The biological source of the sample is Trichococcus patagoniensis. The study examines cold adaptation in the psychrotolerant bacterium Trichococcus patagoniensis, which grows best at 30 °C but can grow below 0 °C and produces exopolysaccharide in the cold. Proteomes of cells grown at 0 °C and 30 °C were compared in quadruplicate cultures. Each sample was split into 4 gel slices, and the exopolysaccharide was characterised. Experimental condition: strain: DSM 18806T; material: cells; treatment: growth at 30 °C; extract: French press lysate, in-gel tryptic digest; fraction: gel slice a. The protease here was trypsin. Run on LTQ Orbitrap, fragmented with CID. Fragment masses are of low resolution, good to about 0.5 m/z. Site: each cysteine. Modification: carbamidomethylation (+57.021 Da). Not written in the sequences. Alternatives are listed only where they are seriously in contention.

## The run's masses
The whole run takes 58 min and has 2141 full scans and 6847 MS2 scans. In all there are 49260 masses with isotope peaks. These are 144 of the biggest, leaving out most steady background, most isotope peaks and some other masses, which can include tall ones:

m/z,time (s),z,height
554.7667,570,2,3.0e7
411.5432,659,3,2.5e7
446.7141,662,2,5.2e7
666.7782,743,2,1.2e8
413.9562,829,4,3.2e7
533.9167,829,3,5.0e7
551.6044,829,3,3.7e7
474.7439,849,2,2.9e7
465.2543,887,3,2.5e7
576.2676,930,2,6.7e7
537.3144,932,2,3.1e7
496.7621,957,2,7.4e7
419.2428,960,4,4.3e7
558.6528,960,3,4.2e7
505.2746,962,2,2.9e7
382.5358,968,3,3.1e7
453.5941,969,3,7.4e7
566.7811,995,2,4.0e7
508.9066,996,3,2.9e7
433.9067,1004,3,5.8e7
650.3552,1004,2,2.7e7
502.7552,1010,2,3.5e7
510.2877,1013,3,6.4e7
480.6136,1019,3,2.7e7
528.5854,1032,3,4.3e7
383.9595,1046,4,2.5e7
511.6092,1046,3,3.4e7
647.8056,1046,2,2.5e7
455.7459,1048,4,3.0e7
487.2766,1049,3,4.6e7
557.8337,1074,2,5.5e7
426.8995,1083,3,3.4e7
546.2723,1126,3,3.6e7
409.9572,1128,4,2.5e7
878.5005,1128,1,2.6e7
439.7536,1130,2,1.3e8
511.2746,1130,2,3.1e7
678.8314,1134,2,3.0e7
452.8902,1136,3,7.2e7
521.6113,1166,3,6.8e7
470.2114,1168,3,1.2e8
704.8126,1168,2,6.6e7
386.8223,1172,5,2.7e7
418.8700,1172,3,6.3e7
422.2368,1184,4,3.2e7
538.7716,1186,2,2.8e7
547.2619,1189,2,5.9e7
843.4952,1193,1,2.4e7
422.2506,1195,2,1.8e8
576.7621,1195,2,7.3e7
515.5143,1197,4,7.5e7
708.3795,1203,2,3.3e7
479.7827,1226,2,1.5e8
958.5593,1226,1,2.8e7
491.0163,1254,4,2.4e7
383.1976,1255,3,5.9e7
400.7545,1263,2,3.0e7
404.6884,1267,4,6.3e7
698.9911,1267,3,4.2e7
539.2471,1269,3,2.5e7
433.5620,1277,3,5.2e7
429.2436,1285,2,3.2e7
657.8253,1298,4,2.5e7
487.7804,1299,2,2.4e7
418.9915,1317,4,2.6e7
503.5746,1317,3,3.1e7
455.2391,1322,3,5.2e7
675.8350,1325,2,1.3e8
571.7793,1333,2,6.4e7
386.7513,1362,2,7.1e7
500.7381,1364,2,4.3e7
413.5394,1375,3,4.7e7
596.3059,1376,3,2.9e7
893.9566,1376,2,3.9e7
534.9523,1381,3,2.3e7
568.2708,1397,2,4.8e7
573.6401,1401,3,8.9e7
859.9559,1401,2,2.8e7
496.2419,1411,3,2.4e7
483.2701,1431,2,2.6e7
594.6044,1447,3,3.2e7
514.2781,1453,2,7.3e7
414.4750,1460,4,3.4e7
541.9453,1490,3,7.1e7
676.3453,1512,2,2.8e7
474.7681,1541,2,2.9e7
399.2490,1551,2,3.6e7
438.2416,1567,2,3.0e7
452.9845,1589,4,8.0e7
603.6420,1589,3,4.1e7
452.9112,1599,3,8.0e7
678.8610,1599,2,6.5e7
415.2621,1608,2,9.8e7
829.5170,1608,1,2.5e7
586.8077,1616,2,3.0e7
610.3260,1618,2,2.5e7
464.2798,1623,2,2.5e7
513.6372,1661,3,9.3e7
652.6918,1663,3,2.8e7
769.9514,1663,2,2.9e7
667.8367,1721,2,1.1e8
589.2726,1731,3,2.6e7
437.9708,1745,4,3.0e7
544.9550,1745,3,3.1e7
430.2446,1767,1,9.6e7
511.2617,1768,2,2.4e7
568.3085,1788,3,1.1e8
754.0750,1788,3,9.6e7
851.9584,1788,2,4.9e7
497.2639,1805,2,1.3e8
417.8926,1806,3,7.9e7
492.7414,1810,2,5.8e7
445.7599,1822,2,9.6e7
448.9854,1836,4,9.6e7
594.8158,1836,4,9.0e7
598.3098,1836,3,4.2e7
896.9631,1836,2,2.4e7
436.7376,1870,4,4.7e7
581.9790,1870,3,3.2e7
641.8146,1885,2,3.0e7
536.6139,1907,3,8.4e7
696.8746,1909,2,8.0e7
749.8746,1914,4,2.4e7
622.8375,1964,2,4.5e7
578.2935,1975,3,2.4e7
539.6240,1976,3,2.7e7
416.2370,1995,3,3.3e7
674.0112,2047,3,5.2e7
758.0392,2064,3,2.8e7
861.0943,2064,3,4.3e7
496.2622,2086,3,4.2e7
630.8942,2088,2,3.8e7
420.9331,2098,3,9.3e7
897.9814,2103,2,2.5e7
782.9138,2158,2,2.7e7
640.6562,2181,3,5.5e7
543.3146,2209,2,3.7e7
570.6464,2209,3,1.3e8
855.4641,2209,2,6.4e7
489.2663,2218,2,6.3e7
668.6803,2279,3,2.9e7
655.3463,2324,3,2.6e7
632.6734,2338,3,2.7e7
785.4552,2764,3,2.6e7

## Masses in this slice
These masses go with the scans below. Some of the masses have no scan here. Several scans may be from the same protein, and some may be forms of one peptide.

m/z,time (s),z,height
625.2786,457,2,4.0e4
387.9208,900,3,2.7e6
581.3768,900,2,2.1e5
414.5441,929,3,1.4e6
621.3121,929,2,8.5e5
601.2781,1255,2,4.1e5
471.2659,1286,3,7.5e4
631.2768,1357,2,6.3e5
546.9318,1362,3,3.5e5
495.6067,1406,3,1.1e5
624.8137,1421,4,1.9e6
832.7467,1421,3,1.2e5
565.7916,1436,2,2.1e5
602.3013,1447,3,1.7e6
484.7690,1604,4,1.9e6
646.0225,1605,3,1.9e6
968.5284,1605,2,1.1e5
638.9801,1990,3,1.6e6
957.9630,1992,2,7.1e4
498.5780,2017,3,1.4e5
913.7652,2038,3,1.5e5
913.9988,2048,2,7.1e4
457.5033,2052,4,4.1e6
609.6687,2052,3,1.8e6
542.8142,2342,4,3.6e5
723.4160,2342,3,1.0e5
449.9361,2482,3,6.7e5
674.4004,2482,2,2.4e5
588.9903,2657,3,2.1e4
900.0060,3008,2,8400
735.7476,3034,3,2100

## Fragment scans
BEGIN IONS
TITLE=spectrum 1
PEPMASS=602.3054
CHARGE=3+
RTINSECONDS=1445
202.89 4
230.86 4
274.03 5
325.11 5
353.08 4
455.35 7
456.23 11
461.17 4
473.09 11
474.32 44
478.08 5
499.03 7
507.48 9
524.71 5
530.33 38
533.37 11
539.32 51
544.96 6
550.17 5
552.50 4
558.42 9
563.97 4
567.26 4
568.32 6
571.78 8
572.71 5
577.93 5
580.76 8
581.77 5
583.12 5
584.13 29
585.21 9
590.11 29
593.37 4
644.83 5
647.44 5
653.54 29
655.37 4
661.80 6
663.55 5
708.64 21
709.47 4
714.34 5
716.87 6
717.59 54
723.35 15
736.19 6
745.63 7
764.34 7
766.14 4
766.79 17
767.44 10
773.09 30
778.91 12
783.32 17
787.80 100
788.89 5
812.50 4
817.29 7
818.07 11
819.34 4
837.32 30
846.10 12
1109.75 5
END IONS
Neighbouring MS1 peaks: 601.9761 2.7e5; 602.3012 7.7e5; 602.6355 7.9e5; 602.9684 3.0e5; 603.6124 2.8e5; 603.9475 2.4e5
Peak annotations:
y9++	507.48
y10++	571.78
y11++	653.54
y12-H2O++	708.64
y12++	717.59
y13++	766.79
y15++	846.10
Candidate: LGTVQYEGNHQVFVGR selected as M+1
Match probability: 45%
Other candidates: LGTVQYEGNHQ[+0.9840]VFVGR, probability 25%; LGTVQ[+0.9840]YEGNHQVFVGR, probability 10%

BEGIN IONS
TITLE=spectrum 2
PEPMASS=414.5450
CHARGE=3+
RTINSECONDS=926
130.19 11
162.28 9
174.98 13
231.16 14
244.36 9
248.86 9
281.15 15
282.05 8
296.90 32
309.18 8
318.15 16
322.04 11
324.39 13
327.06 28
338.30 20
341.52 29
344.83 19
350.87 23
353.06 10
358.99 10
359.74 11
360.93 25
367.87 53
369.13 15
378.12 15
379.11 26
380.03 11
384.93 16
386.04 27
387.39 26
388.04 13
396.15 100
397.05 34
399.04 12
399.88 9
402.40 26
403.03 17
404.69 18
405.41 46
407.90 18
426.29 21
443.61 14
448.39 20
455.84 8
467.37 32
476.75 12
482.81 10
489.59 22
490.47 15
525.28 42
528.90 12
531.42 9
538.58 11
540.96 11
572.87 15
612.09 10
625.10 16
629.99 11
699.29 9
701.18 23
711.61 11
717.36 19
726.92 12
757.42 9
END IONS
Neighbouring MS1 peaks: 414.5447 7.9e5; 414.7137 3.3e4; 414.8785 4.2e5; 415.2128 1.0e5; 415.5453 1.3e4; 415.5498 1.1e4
Peak annotations:
y1	174.98
y2	338.30
b4	426.29
y3	467.37
b5	525.28
y5	717.36
Candidate: KAEPVSYEYR
Match probability: 95%

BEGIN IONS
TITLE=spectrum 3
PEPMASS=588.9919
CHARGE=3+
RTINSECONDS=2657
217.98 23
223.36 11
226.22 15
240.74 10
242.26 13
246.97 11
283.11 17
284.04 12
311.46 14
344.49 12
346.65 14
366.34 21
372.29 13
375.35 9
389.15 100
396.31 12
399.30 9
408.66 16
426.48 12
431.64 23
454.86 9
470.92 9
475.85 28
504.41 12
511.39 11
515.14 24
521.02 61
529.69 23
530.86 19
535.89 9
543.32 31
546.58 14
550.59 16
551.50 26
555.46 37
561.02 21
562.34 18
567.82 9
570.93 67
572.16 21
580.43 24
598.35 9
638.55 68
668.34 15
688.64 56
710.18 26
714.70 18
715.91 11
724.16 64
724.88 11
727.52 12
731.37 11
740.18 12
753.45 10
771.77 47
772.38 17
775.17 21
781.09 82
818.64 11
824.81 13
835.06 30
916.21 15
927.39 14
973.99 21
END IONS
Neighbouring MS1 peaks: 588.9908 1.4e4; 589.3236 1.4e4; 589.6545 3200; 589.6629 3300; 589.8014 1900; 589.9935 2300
Peak annotations: -
Candidate: not identified

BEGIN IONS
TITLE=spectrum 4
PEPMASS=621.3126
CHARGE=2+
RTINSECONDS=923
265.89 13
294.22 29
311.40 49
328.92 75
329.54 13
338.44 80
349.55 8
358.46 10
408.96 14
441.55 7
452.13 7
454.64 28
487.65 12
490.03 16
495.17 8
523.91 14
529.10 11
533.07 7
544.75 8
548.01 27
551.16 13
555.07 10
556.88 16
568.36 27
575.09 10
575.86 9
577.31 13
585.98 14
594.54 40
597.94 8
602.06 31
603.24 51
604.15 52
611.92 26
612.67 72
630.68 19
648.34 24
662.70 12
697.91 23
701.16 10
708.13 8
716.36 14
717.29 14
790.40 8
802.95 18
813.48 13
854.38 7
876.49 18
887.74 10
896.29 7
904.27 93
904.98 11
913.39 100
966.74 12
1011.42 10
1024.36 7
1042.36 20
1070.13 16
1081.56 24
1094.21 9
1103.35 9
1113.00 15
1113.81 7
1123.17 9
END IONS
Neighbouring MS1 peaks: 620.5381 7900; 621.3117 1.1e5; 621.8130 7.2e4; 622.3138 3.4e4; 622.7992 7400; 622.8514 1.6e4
Peak annotations:
b3	328.92
y6++ or b4-NH3	408.96
precursor-H2O++	612.67
y7-NH3	896.29
b8	904.27
y7	913.39
y8-H2O	1024.36
y8	1042.36
Candidate: KAEPVSYEYR
Match probability: 99%

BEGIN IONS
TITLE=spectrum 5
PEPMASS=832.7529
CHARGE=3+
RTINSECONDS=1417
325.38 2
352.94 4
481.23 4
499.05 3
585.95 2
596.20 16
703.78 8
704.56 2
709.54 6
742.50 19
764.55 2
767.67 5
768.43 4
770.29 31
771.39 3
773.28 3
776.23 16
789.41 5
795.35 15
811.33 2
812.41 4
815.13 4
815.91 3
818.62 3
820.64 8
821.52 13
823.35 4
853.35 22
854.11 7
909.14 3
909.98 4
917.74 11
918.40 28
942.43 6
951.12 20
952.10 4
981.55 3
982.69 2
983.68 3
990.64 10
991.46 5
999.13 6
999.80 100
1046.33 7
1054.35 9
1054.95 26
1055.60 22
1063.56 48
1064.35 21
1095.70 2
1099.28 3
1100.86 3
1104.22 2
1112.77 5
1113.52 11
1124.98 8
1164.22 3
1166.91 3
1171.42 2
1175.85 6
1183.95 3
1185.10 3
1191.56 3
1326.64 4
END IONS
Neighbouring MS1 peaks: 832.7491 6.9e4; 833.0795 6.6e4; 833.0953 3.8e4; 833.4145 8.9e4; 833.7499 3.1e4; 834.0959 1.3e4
Peak annotations:
b5-H2O	481.23
y5 or b16+++	596.20
y19+++	742.50
y20-H2O+++	770.29
y20+++	776.23
y21+++	795.35
y15++	853.35
y16++	918.40
b17++	951.12
y17-H2O++	990.64
y17++	999.80
y18-NH3++ or y18-H2O++	1054.95
y18++	1063.56
y19++	1113.52
b12	1326.64
Candidate: LGTVQYEGNHQVFVGRDYGQTK
Match probability: 98%

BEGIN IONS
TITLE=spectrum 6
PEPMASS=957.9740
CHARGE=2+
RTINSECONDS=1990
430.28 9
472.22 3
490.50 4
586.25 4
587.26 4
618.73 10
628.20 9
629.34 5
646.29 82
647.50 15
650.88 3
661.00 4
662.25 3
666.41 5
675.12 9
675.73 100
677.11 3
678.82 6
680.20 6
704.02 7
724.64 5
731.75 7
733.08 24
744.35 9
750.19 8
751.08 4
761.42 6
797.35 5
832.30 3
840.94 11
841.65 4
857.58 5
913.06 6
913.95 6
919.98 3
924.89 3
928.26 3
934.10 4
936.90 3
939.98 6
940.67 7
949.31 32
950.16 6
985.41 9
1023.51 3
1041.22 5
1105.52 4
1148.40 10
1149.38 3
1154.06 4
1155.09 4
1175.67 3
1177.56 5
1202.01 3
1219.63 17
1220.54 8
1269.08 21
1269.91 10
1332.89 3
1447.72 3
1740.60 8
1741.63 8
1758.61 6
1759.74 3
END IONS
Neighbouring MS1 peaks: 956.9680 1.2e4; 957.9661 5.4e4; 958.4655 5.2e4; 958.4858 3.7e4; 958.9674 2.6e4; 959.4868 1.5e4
Peak annotations:
y3	430.28
y10++	618.73
y5-H2O	628.20
y5	646.29
y11++	675.73
y12++	733.08
y6-NH3	744.35
b7	750.19
b7 isotope	751.08
y6	761.42
y13++	797.35
y14++	840.94
precursor-H2O++	949.31
y8-NH3	985.41
b9-H2O	1023.51
b9	1041.22
y9-NH3	1148.40
y9-NH3 isotope	1149.38
y10-NH3	1219.63
y10-NH3 isotope	1220.54
y12-NH3	1447.72
b15	1740.60
b15 isotope	1741.63
Candidate: AYSEDIAYQIDSEVRR
Match probability: 99%

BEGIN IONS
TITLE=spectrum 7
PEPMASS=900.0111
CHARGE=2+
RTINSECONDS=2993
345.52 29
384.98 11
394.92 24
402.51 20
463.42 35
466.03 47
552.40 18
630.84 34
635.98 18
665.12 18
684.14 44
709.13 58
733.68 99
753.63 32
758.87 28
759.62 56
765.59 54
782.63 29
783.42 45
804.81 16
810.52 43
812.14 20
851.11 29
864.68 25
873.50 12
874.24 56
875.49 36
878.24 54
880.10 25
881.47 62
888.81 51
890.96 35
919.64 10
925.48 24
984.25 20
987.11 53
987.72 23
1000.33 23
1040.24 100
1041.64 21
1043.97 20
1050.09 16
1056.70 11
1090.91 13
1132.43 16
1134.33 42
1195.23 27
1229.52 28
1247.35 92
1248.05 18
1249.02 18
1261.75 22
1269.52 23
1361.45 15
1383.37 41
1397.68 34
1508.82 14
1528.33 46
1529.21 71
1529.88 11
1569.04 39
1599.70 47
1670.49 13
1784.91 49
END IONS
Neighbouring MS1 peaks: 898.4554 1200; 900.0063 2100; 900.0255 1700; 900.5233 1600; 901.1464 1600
Peak annotations:
y4-NH3	384.98
b6	552.40
b7	665.12
b8	812.14
y8	874.24
precursor-H2O++	890.96
b9	925.48
y9	987.11
b10	1040.24
y10	1134.33
y11-H2O	1229.52
y11	1247.35
b13	1397.68
y15	1599.70
y16	1670.49
Candidate: KAAPAIIFIDEIDAVGR
Match probability: 99%

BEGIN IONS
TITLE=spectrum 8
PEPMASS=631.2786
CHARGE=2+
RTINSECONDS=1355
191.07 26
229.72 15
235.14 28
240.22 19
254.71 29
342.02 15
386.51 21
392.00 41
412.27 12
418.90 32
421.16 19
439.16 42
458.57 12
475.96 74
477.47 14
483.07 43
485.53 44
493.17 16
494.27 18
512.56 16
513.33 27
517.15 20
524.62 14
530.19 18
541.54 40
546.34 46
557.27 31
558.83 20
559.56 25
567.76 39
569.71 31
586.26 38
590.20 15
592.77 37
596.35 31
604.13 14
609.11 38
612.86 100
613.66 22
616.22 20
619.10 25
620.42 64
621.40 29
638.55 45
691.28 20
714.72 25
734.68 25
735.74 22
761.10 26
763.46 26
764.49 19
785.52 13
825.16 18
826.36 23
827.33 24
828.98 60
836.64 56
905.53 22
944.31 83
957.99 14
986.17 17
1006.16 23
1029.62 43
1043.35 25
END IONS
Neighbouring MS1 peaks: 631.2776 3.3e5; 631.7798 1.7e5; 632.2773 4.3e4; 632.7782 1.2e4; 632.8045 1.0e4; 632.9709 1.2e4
Peak annotations:
a2	191.07
y4	494.27
b5-H2O	530.19
y7-NH3	826.36
y8	944.31
y9	1043.35
Candidate: SMVTEYGMSEK
Match probability: 99%

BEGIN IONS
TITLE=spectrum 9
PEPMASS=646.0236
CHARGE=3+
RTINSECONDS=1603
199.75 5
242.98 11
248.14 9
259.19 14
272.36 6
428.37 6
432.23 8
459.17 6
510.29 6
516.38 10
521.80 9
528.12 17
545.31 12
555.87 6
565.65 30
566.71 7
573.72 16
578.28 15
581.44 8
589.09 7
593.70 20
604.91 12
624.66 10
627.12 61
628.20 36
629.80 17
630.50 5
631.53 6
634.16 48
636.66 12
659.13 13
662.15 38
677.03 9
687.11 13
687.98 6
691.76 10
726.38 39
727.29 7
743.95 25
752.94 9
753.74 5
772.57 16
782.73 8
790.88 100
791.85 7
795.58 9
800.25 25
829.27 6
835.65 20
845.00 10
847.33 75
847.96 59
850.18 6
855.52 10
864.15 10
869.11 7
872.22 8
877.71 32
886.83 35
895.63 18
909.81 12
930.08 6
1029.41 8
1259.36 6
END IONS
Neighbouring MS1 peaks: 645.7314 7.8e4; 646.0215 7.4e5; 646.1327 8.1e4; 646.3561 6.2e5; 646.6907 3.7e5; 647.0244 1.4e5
Peak annotations:
b2	242.98
y2	248.14
y4	432.23
y5	545.31
y14+++	565.65
b9-H2O++	573.72
y10++	593.70
b10-H2O++	630.50
y11++	662.15
y12++	726.38
b12-H2O++	743.95
b12++	752.94
y7	772.57
y13++	790.88
b14++	845.00
y14++	847.33
b15++	895.63
y9	1029.41
Candidate: EIIEEHREQLNLIATK
Match probability: 99%

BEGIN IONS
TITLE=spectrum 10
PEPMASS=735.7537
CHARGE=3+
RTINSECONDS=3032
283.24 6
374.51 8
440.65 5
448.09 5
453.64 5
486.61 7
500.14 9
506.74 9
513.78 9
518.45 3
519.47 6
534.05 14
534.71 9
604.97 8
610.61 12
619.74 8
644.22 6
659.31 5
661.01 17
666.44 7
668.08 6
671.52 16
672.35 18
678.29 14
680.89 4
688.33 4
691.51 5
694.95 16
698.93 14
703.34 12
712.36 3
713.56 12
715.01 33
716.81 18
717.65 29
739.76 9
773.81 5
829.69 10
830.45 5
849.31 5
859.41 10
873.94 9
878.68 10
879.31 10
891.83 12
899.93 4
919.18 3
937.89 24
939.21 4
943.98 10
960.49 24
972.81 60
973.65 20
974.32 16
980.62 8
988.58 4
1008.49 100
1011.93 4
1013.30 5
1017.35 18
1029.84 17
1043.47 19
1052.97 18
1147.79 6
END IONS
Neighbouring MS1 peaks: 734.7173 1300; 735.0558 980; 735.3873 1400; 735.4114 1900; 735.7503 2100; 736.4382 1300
Peak annotations: -
Candidate: no confident match

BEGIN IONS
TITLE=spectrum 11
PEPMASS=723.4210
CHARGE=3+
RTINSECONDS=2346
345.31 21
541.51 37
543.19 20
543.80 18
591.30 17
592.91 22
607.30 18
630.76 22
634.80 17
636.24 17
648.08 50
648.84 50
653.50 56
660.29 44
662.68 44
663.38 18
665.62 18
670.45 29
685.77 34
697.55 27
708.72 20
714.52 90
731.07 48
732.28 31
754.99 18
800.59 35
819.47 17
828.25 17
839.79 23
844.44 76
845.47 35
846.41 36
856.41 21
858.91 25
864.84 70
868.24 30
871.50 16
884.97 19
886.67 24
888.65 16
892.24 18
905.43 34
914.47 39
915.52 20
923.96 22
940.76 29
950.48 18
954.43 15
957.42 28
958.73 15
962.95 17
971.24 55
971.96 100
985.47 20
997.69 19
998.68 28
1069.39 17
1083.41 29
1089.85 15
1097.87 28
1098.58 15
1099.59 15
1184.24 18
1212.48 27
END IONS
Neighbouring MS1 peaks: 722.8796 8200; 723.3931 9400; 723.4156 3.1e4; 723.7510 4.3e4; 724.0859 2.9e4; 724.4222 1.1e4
Peak annotations:
y9++	543.19
y17+++	648.08
y5	660.29
b12++	662.68
b18+++	665.62
y18+++	685.77
y6	731.07
b14++	754.99
y14++	800.59
y7	844.44
y7 isotope	845.47
y15++	864.84
y16++	914.47
b9-H2O	950.48
y8	957.42
y17++	971.96
b18++	997.69
b10	1083.41
Candidate: ILNVEKASIDKILANEEIR
Match probability: 99%

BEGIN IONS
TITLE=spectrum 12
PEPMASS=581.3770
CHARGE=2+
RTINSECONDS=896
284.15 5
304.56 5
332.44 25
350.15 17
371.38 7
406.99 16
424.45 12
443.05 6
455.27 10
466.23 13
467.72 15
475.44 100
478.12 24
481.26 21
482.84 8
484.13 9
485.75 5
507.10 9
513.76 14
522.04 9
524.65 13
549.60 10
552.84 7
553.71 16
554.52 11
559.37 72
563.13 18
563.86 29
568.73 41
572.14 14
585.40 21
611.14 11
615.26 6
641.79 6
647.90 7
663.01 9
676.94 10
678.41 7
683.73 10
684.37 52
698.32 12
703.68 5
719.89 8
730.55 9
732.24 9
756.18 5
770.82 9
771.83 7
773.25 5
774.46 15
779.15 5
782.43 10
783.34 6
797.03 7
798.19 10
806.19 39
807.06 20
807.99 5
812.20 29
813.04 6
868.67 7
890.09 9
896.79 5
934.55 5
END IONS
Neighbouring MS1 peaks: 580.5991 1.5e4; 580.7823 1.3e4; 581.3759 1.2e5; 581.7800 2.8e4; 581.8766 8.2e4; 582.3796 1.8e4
Peak annotations:
b3	350.15
y3	371.38
y7++	406.99
y4-H2O or y8-H2O++	466.23
y8++	475.44
b4	478.12
y4	484.13
b5-H2O	559.37
y5	585.40
b6	678.41
y6	684.37
b7-NH3	774.46
Candidate: IVHKVTIVPR
Match probability: 99%

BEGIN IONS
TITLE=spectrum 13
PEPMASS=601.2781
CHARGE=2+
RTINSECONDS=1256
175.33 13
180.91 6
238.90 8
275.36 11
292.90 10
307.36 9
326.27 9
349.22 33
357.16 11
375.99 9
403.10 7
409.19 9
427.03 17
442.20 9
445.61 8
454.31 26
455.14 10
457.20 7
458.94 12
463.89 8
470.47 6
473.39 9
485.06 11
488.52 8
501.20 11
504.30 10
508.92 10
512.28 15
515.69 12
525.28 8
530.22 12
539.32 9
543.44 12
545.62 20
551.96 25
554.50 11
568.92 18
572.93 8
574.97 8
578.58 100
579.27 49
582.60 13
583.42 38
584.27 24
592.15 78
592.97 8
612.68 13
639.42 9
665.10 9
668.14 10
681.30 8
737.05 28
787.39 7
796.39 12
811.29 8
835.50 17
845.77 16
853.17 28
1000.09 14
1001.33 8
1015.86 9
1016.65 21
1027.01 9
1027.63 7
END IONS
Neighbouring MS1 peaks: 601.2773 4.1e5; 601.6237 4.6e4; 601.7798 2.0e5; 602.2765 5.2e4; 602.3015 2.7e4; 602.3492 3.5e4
Peak annotations:
y1	175.33
b3	349.22
y4	504.30
y8++	508.92
precursor-H2O++	592.15
b6-NH3	681.30
y6	796.39
y8	1016.65
b9	1027.63
Candidate: NAYGYESEIR
Match probability: 98%

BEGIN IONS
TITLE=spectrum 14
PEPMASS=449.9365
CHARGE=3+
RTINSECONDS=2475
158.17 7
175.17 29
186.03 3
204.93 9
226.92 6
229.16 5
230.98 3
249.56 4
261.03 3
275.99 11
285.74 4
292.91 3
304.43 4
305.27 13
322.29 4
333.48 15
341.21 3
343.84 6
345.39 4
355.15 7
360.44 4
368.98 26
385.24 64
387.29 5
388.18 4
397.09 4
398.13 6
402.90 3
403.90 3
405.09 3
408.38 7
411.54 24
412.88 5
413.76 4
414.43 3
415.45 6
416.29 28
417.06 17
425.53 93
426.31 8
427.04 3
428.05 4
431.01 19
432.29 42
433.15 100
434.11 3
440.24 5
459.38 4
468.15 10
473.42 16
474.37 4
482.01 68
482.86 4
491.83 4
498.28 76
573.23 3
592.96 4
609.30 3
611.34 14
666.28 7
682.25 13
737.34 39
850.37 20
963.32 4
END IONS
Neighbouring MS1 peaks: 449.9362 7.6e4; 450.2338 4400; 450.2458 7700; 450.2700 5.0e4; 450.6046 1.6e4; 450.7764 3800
Peak annotations:
y1	175.17
b6++	368.98
y3	385.24
b7++	425.53
b8-H2O++	473.42
b8++	482.01
y4	498.28
y5	611.34
b5	666.28
b6	737.34
b7	850.37
Candidate: SRFFQAILPIR
Match probability: 99%

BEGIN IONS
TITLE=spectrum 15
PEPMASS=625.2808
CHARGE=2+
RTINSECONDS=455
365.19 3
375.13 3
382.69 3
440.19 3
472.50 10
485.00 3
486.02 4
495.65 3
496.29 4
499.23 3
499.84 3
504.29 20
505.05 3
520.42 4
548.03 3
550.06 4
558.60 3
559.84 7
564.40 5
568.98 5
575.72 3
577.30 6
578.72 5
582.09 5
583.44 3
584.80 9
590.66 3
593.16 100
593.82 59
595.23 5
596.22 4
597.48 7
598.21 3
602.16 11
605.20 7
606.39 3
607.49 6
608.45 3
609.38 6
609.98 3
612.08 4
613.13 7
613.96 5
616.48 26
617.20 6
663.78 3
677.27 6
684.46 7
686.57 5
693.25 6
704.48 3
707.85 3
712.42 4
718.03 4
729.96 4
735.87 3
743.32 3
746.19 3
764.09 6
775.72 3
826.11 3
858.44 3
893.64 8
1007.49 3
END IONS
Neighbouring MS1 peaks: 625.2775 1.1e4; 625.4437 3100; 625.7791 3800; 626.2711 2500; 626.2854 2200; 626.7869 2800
Peak annotations:
y3	375.13
b4	486.02
y8++	504.29
precursor-H2O++	616.48
y5	617.20
Candidate: [+42.0106]-AENEM[+15.9949]NKAER
Match probability: 99%

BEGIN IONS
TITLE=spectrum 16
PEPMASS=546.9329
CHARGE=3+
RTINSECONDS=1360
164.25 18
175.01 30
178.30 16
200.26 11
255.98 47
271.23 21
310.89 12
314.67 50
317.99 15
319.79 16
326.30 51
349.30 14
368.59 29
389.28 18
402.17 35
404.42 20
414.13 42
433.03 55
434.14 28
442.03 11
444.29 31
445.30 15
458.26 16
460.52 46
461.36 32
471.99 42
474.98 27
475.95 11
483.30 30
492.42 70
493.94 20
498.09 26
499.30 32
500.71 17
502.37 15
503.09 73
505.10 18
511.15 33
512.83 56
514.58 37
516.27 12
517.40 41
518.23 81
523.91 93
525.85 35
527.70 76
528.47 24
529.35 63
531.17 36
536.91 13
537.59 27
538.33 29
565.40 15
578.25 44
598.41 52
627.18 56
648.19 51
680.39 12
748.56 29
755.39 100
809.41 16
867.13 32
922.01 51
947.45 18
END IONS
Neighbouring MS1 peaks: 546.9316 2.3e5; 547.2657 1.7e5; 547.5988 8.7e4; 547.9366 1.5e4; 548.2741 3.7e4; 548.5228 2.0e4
Peak annotations: -
Candidate: no peptide assigned

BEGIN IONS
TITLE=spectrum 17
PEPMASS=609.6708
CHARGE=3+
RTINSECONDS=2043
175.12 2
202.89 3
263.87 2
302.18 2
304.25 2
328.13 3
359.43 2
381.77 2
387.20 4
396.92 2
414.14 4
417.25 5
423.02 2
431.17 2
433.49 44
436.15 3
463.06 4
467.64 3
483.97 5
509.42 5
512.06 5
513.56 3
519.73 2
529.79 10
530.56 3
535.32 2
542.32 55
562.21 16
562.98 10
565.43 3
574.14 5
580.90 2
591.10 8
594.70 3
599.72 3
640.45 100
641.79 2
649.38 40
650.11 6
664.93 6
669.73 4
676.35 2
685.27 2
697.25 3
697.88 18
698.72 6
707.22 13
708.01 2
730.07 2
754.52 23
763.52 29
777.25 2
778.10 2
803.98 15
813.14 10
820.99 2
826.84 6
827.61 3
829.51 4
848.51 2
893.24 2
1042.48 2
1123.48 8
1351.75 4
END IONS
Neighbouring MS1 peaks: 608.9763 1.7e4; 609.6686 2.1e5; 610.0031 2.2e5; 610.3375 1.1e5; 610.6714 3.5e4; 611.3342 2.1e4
Peak annotations:
b2	202.89
y11+++	433.49
b5-H2O	512.06
b5	529.79
y14+++	542.32
y11-H2O++ or y11-NH3++	640.45
y11++	649.38
y5	650.11
b7 or y12-H2O++	697.88
y12++	707.22
y6-NH3	730.07
y13-H2O++ or y13-NH3++	754.52
y13++	763.52
y14-H2O++	803.98
y14++	813.14
b15++	826.84
Candidate: SDVLDPALLRPGRFDR
Match probability: 90%

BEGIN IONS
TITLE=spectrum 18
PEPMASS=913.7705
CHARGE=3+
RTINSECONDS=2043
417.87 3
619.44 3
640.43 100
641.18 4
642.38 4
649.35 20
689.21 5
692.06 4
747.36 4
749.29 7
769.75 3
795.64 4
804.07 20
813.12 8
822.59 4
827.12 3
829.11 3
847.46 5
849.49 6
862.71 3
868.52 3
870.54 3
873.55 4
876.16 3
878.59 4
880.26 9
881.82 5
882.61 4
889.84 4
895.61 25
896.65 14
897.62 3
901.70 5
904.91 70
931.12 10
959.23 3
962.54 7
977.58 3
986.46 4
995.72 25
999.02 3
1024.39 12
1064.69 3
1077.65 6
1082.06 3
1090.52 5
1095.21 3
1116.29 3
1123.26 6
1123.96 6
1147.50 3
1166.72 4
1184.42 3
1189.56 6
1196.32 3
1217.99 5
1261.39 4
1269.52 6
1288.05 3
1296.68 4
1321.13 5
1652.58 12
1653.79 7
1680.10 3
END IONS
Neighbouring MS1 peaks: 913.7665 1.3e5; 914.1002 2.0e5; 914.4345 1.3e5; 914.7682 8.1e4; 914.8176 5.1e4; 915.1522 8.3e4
Peak annotations:
y13++	619.44
y9	749.29
b17++	931.12
y11	977.58
b18++	995.72
b19++	1024.39
b20++	1082.06
y12	1090.52
b23++	1189.56
b24++	1217.99
Candidate: LADCSSKNPAESELFIVEGDSAGGSAK
Match probability: 90%

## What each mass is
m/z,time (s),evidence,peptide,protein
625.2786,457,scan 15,[+42.0106]-AENEM[+15.9949]NKAER,gyrB
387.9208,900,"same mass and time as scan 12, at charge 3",IVHKVTIVPR,ftsH
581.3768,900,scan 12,IVHKVTIVPR,ftsH
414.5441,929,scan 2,KAEPVSYEYR,Peptidoglycan/xylan/chitin deacetylase (PgdA/CDA1 family) (A0A2T5IL22)
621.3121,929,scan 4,KAEPVSYEYR,Peptidoglycan/xylan/chitin deacetylase (PgdA/CDA1 family) (A0A2T5IL22)
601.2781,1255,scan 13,NAYGYESEIR,ATP-binding cassette subfamily F protein 3 (A0A2T5I8A9)
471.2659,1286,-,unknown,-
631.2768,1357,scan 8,SMVTEYGMSEK,ftsH
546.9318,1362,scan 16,unknown,-
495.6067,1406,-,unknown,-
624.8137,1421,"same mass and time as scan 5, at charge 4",LGTVQYEGNHQVFVGRDYGQTK,ftsH
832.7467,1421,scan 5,LGTVQYEGNHQVFVGRDYGQTK,ftsH
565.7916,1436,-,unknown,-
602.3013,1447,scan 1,LGTVQYEGNHQVFVGR selected as M+1 (only a guess),"ftsH, if the peptide is right"
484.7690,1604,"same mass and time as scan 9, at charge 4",EIIEEHREQLNLIATK,ftsH
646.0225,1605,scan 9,EIIEEHREQLNLIATK,ftsH
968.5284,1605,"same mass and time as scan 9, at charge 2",EIIEEHREQLNLIATK,ftsH
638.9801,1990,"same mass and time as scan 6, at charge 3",AYSEDIAYQIDSEVRR,ftsH
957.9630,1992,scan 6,AYSEDIAYQIDSEVRR,ftsH
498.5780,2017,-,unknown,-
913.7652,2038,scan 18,LADCSSKNPAESELFIVEGDSAGGSAK,gyrB
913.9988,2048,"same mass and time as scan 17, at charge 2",SDVLDPALLRPGRFDR,ftsH
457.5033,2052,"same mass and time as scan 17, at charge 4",SDVLDPALLRPGRFDR,ftsH
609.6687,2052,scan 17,SDVLDPALLRPGRFDR,ftsH
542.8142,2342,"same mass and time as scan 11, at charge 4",ILNVEKASIDKILANEEIR,gyrB
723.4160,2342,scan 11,ILNVEKASIDKILANEEIR,gyrB
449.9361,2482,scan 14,SRFFQAILPIR,gyrB
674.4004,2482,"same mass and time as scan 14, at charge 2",SRFFQAILPIR,gyrB
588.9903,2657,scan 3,unknown,-
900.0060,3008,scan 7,KAAPAIIFIDEIDAVGR,ftsH
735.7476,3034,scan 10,unknown,-

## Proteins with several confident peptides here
- Scans 5, 6, 7, 8, 9, 12 and 17: 7 peptides of ATP-dependent zinc metalloprotease FtsH (ftsH, A0A2T5IPB1). These scans cover residues 281-297, 339-354, 469-478, 539-587 and 598-613 of its 703 residues. Scan 1 may belong here too.
- Scans 11, 14, 15 and 18: 4 peptides of DNA gyrase subunit B (gyrB, A0A2T5IIJ3). These scans cover residues 2-11, 418-444, 448-458 and 461-479 of its 645 residues.